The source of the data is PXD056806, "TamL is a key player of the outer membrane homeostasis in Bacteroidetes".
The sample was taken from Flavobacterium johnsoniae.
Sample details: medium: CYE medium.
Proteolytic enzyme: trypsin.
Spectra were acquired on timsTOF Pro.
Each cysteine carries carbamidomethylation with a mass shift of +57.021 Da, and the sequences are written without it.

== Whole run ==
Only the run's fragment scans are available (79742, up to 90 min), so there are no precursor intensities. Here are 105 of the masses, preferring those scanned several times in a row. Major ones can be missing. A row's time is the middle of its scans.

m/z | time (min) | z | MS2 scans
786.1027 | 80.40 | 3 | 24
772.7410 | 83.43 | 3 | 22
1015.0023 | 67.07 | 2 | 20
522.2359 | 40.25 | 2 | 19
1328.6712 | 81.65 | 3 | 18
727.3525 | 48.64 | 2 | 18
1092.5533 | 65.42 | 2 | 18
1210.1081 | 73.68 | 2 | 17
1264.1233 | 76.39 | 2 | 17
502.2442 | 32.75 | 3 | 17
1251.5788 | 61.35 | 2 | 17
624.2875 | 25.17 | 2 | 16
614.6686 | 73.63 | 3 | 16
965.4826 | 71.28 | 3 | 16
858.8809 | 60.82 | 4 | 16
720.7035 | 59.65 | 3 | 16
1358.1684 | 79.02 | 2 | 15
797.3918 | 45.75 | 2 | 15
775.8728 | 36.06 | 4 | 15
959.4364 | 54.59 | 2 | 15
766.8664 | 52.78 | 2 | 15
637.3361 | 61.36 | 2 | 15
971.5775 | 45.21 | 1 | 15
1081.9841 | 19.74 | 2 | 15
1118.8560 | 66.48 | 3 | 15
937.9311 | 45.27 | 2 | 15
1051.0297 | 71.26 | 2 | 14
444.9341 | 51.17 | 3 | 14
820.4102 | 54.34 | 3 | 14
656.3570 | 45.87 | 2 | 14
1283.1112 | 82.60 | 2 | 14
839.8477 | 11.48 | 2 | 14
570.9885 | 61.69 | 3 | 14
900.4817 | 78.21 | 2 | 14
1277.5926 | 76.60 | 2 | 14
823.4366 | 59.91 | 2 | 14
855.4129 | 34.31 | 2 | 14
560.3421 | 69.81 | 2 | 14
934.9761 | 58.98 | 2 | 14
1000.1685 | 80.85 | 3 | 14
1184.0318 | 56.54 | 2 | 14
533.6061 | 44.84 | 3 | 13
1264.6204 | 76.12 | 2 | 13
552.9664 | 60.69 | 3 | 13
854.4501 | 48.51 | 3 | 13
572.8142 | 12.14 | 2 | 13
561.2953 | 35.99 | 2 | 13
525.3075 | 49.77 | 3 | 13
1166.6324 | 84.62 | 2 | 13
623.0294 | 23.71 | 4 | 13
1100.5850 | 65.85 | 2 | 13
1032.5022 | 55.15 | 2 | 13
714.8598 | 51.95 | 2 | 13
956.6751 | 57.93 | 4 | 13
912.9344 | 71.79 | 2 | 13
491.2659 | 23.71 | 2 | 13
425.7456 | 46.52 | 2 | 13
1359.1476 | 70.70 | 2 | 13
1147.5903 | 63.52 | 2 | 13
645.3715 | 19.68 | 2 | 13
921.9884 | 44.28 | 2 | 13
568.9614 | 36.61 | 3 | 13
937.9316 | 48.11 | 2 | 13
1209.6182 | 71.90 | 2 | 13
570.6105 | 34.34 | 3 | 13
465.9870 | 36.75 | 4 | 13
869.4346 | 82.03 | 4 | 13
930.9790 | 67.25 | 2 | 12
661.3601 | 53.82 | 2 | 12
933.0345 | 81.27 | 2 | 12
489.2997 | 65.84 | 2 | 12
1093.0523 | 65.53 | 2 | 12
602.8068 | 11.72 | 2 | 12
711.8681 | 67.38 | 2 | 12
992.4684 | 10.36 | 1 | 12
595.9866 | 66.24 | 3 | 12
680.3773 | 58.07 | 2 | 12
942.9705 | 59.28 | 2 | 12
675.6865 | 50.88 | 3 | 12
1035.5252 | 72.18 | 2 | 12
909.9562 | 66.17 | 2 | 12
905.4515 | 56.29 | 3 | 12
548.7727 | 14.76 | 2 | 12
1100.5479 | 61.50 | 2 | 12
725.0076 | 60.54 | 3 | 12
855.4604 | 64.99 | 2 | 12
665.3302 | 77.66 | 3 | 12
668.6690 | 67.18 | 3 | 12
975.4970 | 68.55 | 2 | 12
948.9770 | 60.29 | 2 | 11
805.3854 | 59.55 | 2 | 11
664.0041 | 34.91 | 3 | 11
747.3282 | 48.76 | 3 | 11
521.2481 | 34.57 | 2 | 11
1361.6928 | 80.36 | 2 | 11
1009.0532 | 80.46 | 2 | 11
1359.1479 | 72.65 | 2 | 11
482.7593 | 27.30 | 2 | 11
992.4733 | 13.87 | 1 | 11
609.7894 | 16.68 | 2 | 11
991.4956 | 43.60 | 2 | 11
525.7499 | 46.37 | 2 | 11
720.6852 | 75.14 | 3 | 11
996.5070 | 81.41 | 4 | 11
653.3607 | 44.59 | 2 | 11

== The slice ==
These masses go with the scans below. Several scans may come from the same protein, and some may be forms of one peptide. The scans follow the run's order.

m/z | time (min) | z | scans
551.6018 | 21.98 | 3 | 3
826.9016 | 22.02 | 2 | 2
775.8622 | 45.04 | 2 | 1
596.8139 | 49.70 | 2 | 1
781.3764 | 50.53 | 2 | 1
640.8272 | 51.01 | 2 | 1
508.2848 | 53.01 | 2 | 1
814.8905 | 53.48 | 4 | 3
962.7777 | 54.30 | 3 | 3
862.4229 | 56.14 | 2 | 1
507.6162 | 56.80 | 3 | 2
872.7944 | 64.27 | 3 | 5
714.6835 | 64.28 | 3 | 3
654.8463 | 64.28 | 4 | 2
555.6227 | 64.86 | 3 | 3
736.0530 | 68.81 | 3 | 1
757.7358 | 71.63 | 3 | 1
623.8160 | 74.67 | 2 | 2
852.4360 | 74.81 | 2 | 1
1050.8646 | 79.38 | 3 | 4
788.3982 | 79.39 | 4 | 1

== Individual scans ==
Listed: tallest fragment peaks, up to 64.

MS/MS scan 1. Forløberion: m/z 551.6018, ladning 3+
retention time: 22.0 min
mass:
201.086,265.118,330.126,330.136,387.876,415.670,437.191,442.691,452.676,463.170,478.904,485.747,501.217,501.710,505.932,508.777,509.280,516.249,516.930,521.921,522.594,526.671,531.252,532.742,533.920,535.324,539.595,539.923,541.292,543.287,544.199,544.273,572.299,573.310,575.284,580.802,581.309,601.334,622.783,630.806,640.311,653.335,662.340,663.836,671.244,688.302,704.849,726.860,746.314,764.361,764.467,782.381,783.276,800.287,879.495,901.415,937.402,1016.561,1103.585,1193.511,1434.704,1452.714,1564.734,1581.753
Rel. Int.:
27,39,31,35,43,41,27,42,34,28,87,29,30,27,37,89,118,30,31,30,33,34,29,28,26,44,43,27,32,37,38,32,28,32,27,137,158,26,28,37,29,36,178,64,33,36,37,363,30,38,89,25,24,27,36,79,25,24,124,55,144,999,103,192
Peptide: AEEYGSHDKTFQIK
Estimated probability: 0.99
From: Isocitrate dehydrogenase [NADP] (Fjoh_2181, A5FHV4)
Fragment annotation: 535.324 -> y4 | 764.467 -> y6 | 879.495 -> y7 | 1016.561 -> y8 | 508.777 -> y8++ | 1103.585 -> y9 | 580.802 -> y10++ | 662.340 -> y11++ | 1452.714 -> y12 | 726.860 -> y12++ | 1581.753 -> y13 | 201.086 -> b2 | 330.126 -> b3 | 543.287 -> y9-H2O++ | 572.299 -> y10-NH3++ | 653.335 -> y11-H2O++ | 1434.704 -> y12-H2O | 1564.734 -> y13-NH3 | 782.381 -> y13-H2O++ | 688.302 -> b12-H2O++ | 581.309 -> y10++ 13C

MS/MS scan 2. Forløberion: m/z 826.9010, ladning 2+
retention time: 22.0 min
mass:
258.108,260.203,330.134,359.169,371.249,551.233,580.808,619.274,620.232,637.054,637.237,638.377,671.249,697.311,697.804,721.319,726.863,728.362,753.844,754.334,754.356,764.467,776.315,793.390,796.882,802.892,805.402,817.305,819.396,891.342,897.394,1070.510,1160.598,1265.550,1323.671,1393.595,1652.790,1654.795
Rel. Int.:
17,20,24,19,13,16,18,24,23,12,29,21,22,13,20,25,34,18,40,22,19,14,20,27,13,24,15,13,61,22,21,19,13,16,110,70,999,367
Same neutral mass as scan 1, in a different charge state and at about the same time. Recurring here: that scan's b3, y6, y10++ and y12++.
Peptide: AEEYGSHDKTFQIK
Estimated probability: 0.99
From: Isocitrate dehydrogenase [NADP] (Fjoh_2181, A5FHV4)
Fragment annotation: 764.467 -> y6 | 1160.598 -> y10 | 580.808 -> y10++ | 1323.671 -> y11 | 726.863 -> y12++ | 330.134 -> b3 | 637.237 -> b6 | 1265.550 -> b11 | 1393.595 -> b12 | 697.311 -> b12++ | 753.844 -> b13++ | 551.233 -> b10-NH3++ | 1652.790 -> prec

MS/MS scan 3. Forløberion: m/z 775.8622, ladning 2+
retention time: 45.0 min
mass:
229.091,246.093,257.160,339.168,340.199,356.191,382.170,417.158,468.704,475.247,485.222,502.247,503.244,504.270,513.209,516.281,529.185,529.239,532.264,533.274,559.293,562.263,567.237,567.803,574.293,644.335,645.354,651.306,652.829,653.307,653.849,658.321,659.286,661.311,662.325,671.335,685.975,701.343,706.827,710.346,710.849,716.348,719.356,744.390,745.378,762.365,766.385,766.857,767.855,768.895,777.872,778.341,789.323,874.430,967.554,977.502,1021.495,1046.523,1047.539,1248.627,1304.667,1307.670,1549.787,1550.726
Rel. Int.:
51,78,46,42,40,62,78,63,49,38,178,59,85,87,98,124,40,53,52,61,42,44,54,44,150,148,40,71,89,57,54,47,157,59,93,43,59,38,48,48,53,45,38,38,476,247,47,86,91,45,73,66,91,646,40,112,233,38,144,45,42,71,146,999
Peptide: MNGGGLFETGAGGSAPK
Estimated probability: 0.99
From: Isocitrate dehydrogenase [NADP] (Fjoh_2181, A5FHV4)
Fragment annotation: 516.281 -> y6 | 644.335 -> y8 | 745.378 -> y9 | 874.430 -> y10 | 1021.495 -> y11 | 567.803 -> y12++ | 1248.627 -> y14 | 710.346 -> y16++ | 246.093 -> b2 | 417.158 -> b5 | 502.247 -> y11-H2O++ | 701.343 -> y16-H2O++ | 513.209 -> b6-NH3 | 659.286 -> b7-H2O | 789.323 -> b8-NH3 | 766.857 -> prec-H2O++ | 1550.726 -> prec | 710.849 -> y16++ 13C

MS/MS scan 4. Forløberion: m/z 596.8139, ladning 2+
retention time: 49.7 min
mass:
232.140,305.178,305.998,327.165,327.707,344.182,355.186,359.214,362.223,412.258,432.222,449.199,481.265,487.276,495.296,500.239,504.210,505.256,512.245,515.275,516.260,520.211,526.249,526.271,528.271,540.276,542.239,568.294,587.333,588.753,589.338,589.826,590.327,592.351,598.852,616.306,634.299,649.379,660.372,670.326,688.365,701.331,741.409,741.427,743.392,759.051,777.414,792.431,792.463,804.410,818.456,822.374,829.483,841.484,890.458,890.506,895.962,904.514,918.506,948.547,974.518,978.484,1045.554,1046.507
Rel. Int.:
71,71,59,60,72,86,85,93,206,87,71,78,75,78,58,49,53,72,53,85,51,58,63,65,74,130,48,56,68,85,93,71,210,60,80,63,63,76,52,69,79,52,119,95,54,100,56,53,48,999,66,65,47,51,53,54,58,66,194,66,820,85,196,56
Peptide: FAGIGIEEASAK
Estimated probability: 0.99
From: Peptidase S45, penicillin amidase (Fjoh_0502, A5FMN7)
Fragment annotation: 305.178 -> y3 | 505.256 -> y5 | 634.299 -> y6 | 804.410 -> y8 | 974.518 -> y10 | 1045.554 -> y11 | 688.365 -> b7 | 1046.507 -> b11 | 660.372 -> a7

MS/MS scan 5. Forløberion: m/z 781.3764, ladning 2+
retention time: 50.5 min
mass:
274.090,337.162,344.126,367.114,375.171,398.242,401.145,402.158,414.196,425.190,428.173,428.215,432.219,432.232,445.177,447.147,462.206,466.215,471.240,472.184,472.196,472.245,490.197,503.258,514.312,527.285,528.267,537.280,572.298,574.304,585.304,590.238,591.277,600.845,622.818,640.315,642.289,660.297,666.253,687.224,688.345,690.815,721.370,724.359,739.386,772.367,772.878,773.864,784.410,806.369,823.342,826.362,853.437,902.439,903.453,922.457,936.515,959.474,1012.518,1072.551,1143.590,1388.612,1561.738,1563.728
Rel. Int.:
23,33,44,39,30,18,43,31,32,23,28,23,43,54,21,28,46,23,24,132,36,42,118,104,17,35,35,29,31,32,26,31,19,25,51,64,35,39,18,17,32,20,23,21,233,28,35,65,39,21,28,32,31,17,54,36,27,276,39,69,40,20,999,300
Peptide: DAMTALGYVHAQER
Estimated probability: 0.99
From: Peptidase S45, penicillin amidase (Fjoh_0502, A5FMN7)
Fragment annotation: 432.219 -> y3 | 503.258 -> y4 | 640.315 -> y5 | 739.386 -> y6 | 902.439 -> y7 | 959.474 -> y8 | 1072.551 -> y9 | 1143.590 -> y10 | 572.298 -> y10++ | 622.818 -> y11++ | 688.345 -> y12++ | 490.197 -> b5 | 660.297 -> b7 | 721.370 -> y6-H2O | 528.267 -> y9-NH3++ | 401.145 -> b4-H2O | 472.184 -> b5-H2O | 642.289 -> b7-H2O | 772.367 -> prec-H2O++ | 1561.738 -> prec | 337.162 -> HAQ internal | 375.171 -> AMTA internal

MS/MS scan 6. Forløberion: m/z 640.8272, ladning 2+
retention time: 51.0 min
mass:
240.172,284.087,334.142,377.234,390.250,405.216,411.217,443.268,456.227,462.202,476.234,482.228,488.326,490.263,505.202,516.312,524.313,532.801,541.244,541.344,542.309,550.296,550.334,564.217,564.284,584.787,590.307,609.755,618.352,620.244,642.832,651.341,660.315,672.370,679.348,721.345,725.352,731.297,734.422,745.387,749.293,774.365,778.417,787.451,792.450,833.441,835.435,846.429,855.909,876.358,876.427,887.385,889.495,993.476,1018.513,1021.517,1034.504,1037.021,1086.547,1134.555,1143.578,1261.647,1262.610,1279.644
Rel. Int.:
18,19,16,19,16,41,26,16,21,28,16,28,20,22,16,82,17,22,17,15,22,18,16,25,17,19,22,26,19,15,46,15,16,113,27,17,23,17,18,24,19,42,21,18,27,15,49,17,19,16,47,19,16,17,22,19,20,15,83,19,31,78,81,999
Peptide: HGPIMNDLLDR
Estimated probability: 0.70
Close rivals: other (0.30)
From: Peptidase S45, penicillin amidase (Fjoh_0502, A5FMN7), if the peptide is right
Fragment annotation: 516.312 -> y4 | 745.387 -> y6 | 876.427 -> y7 | 1086.547 -> y9 | 1143.578 -> y10
Likely also present: DFGQGVGFGTAAR/2 at m/z 641.81, with 505.202 -> b5 | 679.348 -> y7 | 778.417 -> y8 | 835.435 -> y9

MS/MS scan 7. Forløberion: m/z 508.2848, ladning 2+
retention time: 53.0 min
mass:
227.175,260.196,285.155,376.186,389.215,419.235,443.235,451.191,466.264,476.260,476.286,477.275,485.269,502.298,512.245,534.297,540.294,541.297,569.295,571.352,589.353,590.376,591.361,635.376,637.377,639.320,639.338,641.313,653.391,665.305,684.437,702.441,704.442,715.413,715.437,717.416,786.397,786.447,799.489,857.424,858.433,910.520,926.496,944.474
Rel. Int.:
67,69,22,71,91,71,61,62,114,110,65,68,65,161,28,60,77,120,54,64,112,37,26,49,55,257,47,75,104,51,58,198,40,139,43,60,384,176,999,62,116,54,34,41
Peptide: TDPLLTDIK
Estimated probability: 0.99
From: Peptidase S45, penicillin amidase (Fjoh_0502, A5FMN7)
Fragment annotation: 260.196 -> y2 | 589.353 -> y5 | 702.441 -> y6 | 799.489 -> y7

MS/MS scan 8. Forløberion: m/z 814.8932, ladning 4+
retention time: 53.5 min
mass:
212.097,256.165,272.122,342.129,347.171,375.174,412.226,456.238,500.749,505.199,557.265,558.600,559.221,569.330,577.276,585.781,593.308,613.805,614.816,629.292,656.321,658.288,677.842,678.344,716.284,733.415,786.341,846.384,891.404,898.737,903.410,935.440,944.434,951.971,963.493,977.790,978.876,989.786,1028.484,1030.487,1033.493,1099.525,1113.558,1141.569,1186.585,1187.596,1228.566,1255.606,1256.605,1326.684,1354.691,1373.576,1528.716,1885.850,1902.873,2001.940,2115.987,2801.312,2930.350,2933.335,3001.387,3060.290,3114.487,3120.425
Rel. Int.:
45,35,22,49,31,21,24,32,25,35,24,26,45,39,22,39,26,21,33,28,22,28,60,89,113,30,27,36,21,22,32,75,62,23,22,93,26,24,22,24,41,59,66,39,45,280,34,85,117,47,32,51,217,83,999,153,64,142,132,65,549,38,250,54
Peptide: AAIAELQSHGYNVPNYPEDPQNDSEKEIK
Estimated probability: 0.90
From: Isocitrate dehydrogenase [NADP] (Fjoh_2181, A5FHV4)
Fragment annotation: 733.415 -> y6 | 1187.596 -> y10 | 1528.716 -> y13 | 846.384 -> y14++ | 903.410 -> y15++ | 1902.873 -> y16 | 2001.940 -> y17 | 2115.987 -> y18 | 2801.312 -> y24 | 2930.350 -> y25 | 3001.387 -> y26 | 3114.487 -> y27 | 256.165 -> b3 | 569.330 -> b6 | 1141.569 -> b11 | 1255.606 -> b12 | 1354.691 -> b13 | 677.842 -> b13++ | 585.781 -> y10-NH3++ | 1885.850 -> y16-NH3 | 1228.566 -> y21-NH3++ | 1326.684 -> a13 | 342.129 -> PED internal | 678.344 -> b13++ 13C | 1256.605 -> b12 13C

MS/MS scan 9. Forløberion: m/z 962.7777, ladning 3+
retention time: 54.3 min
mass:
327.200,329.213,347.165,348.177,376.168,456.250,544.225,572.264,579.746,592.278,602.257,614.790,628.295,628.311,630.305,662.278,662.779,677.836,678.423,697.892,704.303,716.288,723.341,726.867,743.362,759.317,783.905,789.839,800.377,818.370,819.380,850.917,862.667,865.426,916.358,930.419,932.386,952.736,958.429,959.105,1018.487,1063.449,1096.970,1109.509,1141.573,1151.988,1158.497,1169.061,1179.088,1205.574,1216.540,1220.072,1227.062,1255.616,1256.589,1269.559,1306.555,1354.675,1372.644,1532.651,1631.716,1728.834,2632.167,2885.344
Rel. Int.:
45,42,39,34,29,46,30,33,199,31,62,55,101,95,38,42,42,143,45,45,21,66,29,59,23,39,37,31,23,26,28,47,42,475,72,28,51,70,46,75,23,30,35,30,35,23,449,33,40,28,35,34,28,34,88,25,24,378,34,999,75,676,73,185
Relative to scan 8, the neutral mass is about 370.23 Da lighter. Recurring here: scan 8's b11, b12, b13 and b13++. Moved by the same mass: scan 8's y13 to 1158.497 (y10 here), y16 to 1532.651 (y13 here), y17 to 1631.716 (y14 here).
Peptide: AAIAELQSHGYNVPNYPEDPQNDSEK
Estimated probability: 0.90
From: Isocitrate dehydrogenase [NADP] (Fjoh_2181, A5FHV4)
Fragment annotation: 932.386 -> y8 | 1158.497 -> y10 | 579.746 -> y10++ | 1532.651 -> y13 | 1631.716 -> y14 | 1372.644 -> y24++ | 327.200 -> b4 | 456.250 -> b5 | 1141.573 -> b11 | 1255.616 -> b12 | 628.311 -> b12++ | 1354.675 -> b13 | 677.836 -> b13++ | 1728.834 -> b16 | 716.288 -> PNYPED internal

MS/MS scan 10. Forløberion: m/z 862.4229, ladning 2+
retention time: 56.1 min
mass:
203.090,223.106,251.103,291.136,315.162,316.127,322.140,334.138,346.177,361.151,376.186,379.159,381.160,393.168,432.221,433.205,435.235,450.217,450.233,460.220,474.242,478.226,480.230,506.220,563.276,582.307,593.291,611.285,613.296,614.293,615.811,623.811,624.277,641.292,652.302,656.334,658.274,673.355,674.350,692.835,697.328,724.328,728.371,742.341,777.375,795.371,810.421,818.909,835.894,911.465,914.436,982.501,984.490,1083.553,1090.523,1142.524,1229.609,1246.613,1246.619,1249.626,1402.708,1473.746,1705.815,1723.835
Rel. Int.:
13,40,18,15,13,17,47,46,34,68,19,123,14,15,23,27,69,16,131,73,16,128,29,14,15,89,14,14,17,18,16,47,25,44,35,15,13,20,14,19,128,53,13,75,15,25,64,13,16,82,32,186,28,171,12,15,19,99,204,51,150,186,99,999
Peptide: SYAGVYTATIDFCKK
Estimated probability: 0.99
From: Isocitrate dehydrogenase [NADP] (Fjoh_2181, A5FHV4)
Fragment annotation: 435.235 -> y3 | 582.307 -> y4 | 697.328 -> y5 | 810.421 -> y6 | 911.465 -> y7 | 982.501 -> y8 | 1083.553 -> y9 | 1246.613 -> y10 | 623.811 -> y10++ | 673.355 -> y11++ | 1402.708 -> y12 | 1473.746 -> y13 | 818.909 -> y14++ | 251.103 -> b2 | 322.140 -> b3 | 379.159 -> b4 | 478.226 -> b5 | 641.292 -> b6 | 742.341 -> b7 | 914.436 -> b9 | 1142.524 -> b11 | 728.371 -> y13-H2O++ | 361.151 -> b4-H2O | 460.220 -> b5-H2O | 724.328 -> b7-H2O | 795.371 -> b8-H2O | 223.106 -> a2 | 450.233 -> a5 | 613.296 -> a6 | 1723.835 -> prec | 376.186 -> IDF internal

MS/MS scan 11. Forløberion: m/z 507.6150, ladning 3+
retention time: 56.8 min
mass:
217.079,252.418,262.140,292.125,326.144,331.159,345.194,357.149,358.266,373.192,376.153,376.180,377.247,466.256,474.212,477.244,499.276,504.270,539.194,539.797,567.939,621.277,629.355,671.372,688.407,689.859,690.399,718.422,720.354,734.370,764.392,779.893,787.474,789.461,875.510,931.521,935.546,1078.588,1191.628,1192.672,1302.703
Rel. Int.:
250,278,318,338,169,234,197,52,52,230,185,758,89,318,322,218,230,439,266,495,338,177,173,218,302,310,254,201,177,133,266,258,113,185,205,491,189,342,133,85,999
Peptide: LSEIFGSVALKNDK
Estimated probability: 0.99
From: Peptidase S45, penicillin amidase (Fjoh_0502, A5FMN7)
Fragment annotation: 262.140 -> y2 | 376.180 -> y3 | 504.270 -> y4 | 688.407 -> y6 | 787.474 -> y7 | 931.521 -> y9 | 466.256 -> y9++ | 1078.588 -> y10 | 539.797 -> y10++ | 734.370 -> b7 | 671.372 -> y6-NH3 | 1302.703 -> y12-H2O | 217.079 -> SE internal

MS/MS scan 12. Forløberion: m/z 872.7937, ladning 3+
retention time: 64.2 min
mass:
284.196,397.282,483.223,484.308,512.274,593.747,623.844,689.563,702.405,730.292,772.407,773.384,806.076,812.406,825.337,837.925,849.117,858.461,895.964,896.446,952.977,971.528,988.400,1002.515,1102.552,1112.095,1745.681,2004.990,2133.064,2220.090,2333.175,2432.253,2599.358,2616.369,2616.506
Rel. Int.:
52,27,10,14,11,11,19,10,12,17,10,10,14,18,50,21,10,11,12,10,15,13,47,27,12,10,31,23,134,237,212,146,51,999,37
Peptide: AIVLSETLDQANDKFLANDKSPAR
Estimated probability: 0.90
From: Isocitrate dehydrogenase [NADP] (Fjoh_2181, A5FHV4)
Fragment annotation: 971.528 -> y9 | 623.844 -> y11++ | 837.925 -> y15++ | 1002.515 -> y18++ | 2133.064 -> y19 | 2220.090 -> y20 | 2333.175 -> y21 | 2432.253 -> y22 | 849.117 -> y23+++ | 284.196 -> b3 | 397.282 -> b4 | 484.308 -> b5 | 2616.369 -> prec

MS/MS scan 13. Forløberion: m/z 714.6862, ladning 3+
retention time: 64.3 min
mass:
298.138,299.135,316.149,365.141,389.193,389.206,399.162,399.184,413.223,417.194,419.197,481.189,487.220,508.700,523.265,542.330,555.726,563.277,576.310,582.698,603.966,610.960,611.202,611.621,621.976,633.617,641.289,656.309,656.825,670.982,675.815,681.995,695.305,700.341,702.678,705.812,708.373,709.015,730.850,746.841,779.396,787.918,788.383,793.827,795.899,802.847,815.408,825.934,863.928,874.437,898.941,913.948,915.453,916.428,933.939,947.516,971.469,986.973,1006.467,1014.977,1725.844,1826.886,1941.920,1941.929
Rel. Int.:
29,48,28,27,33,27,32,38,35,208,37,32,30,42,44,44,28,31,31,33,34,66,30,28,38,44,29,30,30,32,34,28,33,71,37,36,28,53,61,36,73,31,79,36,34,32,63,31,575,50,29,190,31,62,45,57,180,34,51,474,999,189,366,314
Peptide: LSDTPAVFWLDENRAHDR
Estimated probability: 0.90
From: Isocitrate dehydrogenase [NADP] (Fjoh_2181, A5FHV4)
Fragment annotation: 563.277 -> y9++ | 656.309 -> y10++ | 1725.844 -> y14 | 1826.886 -> y15 | 913.948 -> y15++ | 1941.920 -> y16 | 971.469 -> y16++ | 1014.977 -> y17++ | 316.149 -> b3 | 417.194 -> b4 | 1006.467 -> y17-NH3++ | 298.138 -> b3-H2O | 399.184 -> b4-H2O | 709.015 -> prec-NH3+++

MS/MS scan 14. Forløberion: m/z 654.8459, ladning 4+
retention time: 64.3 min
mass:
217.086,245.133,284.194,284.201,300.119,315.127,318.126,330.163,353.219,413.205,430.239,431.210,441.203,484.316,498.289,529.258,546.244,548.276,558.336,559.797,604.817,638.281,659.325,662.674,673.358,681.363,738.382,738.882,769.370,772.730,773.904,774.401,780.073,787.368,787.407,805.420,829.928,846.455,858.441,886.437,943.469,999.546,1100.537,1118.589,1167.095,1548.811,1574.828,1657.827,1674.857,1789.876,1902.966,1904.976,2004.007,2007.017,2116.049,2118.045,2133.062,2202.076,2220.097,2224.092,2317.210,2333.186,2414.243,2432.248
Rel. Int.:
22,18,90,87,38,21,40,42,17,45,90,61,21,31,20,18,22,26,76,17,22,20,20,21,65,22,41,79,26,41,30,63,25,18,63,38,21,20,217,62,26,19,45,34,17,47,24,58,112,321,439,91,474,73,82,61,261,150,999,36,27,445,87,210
Same neutral mass as scan 12, in a different charge state and at about the same time. Shared peaks include scan 12's b3, b5, y19, y20, y21 and y22.
Peptide: AIVLSETLDQANDKFLANDKSPAR
Estimated probability: 0.99
From: Isocitrate dehydrogenase [NADP] (Fjoh_2181, A5FHV4)
Fragment annotation: 430.239 -> y4 | 558.336 -> y5 | 673.358 -> y6 | 787.407 -> y7 | 858.441 -> y8 | 1118.589 -> y10 | 559.797 -> y10++ | 681.363 -> y12++ | 738.382 -> y13++ | 773.904 -> y14++ | 1674.857 -> y15 | 1789.876 -> y16 | 1902.966 -> y17 | 2004.007 -> y18 | 2133.062 -> y19 | 2220.097 -> y20 | 2333.186 -> y21 | 1167.095 -> y21++ | 2432.248 -> y22 | 284.194 -> b3 | 484.316 -> b5 | 1657.827 -> y15-NH3 | 886.437 -> y16-H2O++ | 943.469 -> y17-NH3++ | 2116.049 -> y19-NH3 | 2202.076 -> y20-H2O | 2414.243 -> y22-H2O | 431.210 -> LSET internal

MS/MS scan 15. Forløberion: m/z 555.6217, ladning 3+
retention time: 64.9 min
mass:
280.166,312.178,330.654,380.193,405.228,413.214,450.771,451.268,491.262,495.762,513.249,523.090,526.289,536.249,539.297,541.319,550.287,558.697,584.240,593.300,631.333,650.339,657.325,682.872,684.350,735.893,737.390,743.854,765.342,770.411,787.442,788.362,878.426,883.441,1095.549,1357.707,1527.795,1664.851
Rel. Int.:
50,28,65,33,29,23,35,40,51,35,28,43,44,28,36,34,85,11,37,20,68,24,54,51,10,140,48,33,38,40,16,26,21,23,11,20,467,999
Peptide: HGPIMNDLLDRLDR
Estimated probability: 0.90
From: Peptidase S45, penicillin amidase (Fjoh_0502, A5FMN7)
Fragment annotation: 280.166 -> y4++ | 787.442 -> y6 | 450.771 -> y7++ | 735.893 -> y12++ | 1527.795 -> y13 | 405.228 -> b4 | 765.342 -> b7 | 878.426 -> b8 | 541.319 -> y4-H2O | 657.325 -> y5-NH3 | 770.411 -> y6-NH3 | 1357.707 -> b12-H2O | 451.268 -> y7++ 13C

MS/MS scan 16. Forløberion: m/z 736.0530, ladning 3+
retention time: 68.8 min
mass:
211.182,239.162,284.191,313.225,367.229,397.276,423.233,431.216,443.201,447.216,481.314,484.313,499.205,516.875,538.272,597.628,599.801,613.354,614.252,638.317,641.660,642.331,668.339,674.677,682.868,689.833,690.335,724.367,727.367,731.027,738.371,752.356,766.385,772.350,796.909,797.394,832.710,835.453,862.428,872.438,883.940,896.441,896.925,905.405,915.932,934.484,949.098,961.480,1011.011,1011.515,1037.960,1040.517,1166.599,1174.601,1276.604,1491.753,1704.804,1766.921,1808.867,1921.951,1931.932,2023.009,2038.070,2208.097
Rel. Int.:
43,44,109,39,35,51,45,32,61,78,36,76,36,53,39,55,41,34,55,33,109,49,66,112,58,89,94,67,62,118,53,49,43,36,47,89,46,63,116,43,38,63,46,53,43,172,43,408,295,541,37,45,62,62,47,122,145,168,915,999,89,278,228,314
Peptide: AIVLSETLDQANDKFLANDK as its M+1 isotope
Estimated probability: 0.90
From: Isocitrate dehydrogenase [NADP] (Fjoh_2181, A5FHV4)
Fragment annotation: 447.216 -> y4 | 689.833 -> y12++ | 1491.753 -> y13 | 796.909 -> y14++ | 1808.867 -> y16 | 1921.951 -> y17 | 961.480 -> y17++ | 1011.011 -> y18++ | 397.276 -> b4 | 484.313 -> b5 | 613.354 -> b6 | 690.335 -> y6-NH3 | 1704.804 -> y15-NH3 | 431.216 -> LSET internal | 1011.515 -> y18++ 13C

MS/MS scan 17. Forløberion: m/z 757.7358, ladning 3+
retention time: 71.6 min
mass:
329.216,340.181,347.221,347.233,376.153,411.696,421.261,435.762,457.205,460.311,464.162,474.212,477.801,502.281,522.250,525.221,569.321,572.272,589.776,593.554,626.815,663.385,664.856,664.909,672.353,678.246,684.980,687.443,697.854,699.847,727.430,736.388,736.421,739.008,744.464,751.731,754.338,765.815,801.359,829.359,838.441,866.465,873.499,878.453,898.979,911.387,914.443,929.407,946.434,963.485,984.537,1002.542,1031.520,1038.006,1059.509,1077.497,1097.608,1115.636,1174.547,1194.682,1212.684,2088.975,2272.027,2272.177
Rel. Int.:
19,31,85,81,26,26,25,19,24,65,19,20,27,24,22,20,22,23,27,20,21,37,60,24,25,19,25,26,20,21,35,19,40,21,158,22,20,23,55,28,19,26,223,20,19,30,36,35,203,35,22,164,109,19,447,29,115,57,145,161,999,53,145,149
Peptide: DKIQEMSNIPLEEGQVIISK
Estimated probability: 0.90
From: CcoQ/FixQ family Cbb3-type cytochrome c oxidase assembly chaperone (SAMN05444388_105282, A0A1M5P954)
Fragment annotation: 347.233 -> y3 | 460.311 -> y4 | 687.443 -> y6 | 744.464 -> y7 | 873.499 -> y8 | 1002.542 -> y9 | 1115.636 -> y10 | 1212.684 -> y11 | 663.385 -> y12++ | 946.434 -> b8 | 1059.509 -> b9 | 699.847 -> b12++ | 727.430 -> y7-NH3 | 984.537 -> y9-H2O | 1097.608 -> y10-H2O | 1194.682 -> y11-H2O | 340.181 -> b3-NH3 | 929.407 -> b8-NH3 | 626.815 -> b11-NH3++ | 329.216 -> a3 | 1031.520 -> a9 | 751.731 -> prec-H2O+++

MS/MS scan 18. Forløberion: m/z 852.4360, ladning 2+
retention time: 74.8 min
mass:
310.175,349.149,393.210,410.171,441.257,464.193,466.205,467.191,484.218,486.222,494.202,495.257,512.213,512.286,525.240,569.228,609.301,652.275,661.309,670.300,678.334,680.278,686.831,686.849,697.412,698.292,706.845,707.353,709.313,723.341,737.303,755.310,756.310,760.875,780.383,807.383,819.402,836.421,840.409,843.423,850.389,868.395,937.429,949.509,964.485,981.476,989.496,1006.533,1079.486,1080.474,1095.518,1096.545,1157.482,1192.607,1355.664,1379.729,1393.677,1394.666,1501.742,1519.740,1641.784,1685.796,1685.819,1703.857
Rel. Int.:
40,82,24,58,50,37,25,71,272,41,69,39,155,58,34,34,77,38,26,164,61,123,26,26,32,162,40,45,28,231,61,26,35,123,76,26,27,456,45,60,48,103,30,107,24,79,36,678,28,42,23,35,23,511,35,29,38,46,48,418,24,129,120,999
Peptide: no reliable match

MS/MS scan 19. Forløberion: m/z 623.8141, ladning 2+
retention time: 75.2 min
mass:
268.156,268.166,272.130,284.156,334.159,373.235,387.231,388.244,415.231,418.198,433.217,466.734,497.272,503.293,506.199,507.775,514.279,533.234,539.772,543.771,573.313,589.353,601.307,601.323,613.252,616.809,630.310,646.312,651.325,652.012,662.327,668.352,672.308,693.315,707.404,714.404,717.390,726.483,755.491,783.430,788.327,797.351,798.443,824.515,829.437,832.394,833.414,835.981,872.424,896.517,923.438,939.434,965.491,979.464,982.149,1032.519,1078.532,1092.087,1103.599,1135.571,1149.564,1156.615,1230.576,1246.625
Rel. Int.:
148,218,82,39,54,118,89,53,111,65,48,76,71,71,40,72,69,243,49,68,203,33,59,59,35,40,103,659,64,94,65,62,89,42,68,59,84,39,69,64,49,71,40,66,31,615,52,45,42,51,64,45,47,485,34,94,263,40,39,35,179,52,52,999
Peptide: PAVFWLDENR
Estimated probability: 0.99
From: Isocitrate dehydrogenase [NADP] (Fjoh_2181, A5FHV4)
Fragment annotation: 418.198 -> y3 | 533.234 -> y4 | 646.312 -> y5 | 832.394 -> y6 | 979.464 -> y7 | 1078.532 -> y8 | 539.772 -> y8++ | 1149.564 -> y9 | 268.166 -> b3 | 415.231 -> b4 | 601.307 -> b5 | 714.404 -> b6 | 829.437 -> b7 | 272.130 -> y2-NH3 | 1246.625 -> prec

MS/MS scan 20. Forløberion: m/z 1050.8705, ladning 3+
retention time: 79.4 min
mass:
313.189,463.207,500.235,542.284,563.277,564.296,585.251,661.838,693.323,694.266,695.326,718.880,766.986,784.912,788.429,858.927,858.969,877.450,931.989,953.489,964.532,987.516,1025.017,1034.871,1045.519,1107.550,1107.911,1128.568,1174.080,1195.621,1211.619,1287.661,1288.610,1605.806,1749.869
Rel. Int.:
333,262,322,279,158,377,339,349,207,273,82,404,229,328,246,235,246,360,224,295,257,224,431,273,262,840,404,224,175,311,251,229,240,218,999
Peptide: IAGRPEQAEVEAAIDQAIADGPALAMVNSDK
Estimated probability: 0.90
From: Isocitrate dehydrogenase [NADP] (Fjoh_2181, A5FHV4)
Fragment annotation: 463.207 -> y4 | 693.323 -> y6 | 877.450 -> y8 | 1045.519 -> y10 | 1288.610 -> y13 | 661.838 -> b13++ | 1749.869 -> b17 | 931.989 -> b18++ | 1025.017 -> b20++ | 1128.568 -> b23-H2O++ | 313.189 -> QAI internal

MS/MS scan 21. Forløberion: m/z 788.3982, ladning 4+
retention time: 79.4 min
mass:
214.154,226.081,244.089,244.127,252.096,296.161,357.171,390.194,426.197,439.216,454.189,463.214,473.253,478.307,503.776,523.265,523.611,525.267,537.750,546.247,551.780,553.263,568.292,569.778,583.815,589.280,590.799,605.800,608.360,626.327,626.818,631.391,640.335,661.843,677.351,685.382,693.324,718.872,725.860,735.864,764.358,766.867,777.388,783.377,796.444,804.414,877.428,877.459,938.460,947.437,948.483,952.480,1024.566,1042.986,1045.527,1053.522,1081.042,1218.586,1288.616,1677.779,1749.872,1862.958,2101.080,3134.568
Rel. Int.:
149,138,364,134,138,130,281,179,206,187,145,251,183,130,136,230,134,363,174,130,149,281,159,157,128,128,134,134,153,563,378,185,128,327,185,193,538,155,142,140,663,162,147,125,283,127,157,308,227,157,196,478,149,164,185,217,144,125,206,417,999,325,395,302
Same neutral mass as scan 20, at another charge and at about the same time. Recurring here: that scan's b13++, b17, y4, y6, y10 and y13.
Peptide: IAGRPEQAEVEAAIDQAIADGPALAMVNSDK
Estimated probability: 0.90
From: Isocitrate dehydrogenase [NADP] (Fjoh_2181, A5FHV4)
Fragment annotation: 463.214 -> y4 | 693.324 -> y6 | 764.358 -> y7 | 948.483 -> y9 | 1045.527 -> y10 | 523.265 -> y10++ | 551.780 -> y11++ | 1288.616 -> y13 | 952.480 -> b9 | 590.799 -> b11++ | 661.843 -> b13++ | 1749.872 -> b17 | 1862.958 -> b18 | 1053.522 -> b21++ | 244.127 -> y2-H2O | 214.154 -> a3 | 426.197 -> PEQA internal

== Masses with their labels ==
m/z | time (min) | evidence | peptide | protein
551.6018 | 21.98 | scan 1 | AEEYGSHDKTFQIK | Isocitrate dehydrogenase [NADP] (A5FHV4)
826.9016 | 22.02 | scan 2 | AEEYGSHDKTFQIK | Isocitrate dehydrogenase [NADP] (A5FHV4)
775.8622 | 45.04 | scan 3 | MNGGGLFETGAGGSAPK | Isocitrate dehydrogenase [NADP] (A5FHV4)
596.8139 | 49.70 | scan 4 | FAGIGIEEASAK | Peptidase S45, penicillin amidase (A5FMN7)
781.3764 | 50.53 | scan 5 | DAMTALGYVHAQER | Peptidase S45, penicillin amidase (A5FMN7)
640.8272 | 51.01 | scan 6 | HGPIMNDLLDR (uncertain) | Peptidase S45, penicillin amidase (A5FMN7), if the peptide is right
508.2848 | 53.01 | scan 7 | TDPLLTDIK | Peptidase S45, penicillin amidase (A5FMN7)
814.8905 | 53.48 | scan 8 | AAIAELQSHGYNVPNYPEDPQNDSEKEIK | Isocitrate dehydrogenase [NADP] (A5FHV4)
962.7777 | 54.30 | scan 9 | AAIAELQSHGYNVPNYPEDPQNDSEK | Isocitrate dehydrogenase [NADP] (A5FHV4)
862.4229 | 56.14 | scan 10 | SYAGVYTATIDFCKK | Isocitrate dehydrogenase [NADP] (A5FHV4)
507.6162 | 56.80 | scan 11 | LSEIFGSVALKNDK | Peptidase S45, penicillin amidase (A5FMN7)
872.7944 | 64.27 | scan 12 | AIVLSETLDQANDKFLANDKSPAR | Isocitrate dehydrogenase [NADP] (A5FHV4)
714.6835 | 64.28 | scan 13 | LSDTPAVFWLDENRAHDR | Isocitrate dehydrogenase [NADP] (A5FHV4)
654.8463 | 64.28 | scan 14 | AIVLSETLDQANDKFLANDKSPAR | Isocitrate dehydrogenase [NADP] (A5FHV4)
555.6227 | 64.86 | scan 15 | HGPIMNDLLDRLDR | Peptidase S45, penicillin amidase (A5FMN7)
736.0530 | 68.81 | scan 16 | AIVLSETLDQANDKFLANDK as its M+1 isotope | Isocitrate dehydrogenase [NADP] (A5FHV4)
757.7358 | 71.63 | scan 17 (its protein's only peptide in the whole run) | DKIQEMSNIPLEEGQVIISK | CcoQ/FixQ family Cbb3-type cytochrome c oxidase assembly chaperone (A0A1M5P954) (rests on one peptide)
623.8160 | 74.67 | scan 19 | PAVFWLDENR | Isocitrate dehydrogenase [NADP] (A5FHV4)
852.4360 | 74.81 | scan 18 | unknown | -
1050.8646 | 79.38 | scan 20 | IAGRPEQAEVEAAIDQAIADGPALAMVNSDK | Isocitrate dehydrogenase [NADP] (A5FHV4)
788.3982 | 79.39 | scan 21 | IAGRPEQAEVEAAIDQAIADGPALAMVNSDK | Isocitrate dehydrogenase [NADP] (A5FHV4)

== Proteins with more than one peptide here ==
- Scans 1, 2, 3, 8, 9, 10, 12, 13, 14, 16, 19, 20 and 21: 10 peptides of Isocitrate dehydrogenase [NADP] (Fjoh_2181, A5FHV4). These scans cover residues 96-124, 305-335, 380-394, 416-429, 478-495, 571-587 and 625-648 of its 740 residues.
- Scans 4, 5, 7, 11 and 15: 5 peptides of Peptidase S45, penicillin amidase (Fjoh_0502, A5FMN7). These scans cover residues 65-78, 93-106, 108-119, 186-194 and 370-383 of its 795 residues. Scan 6 may belong here too.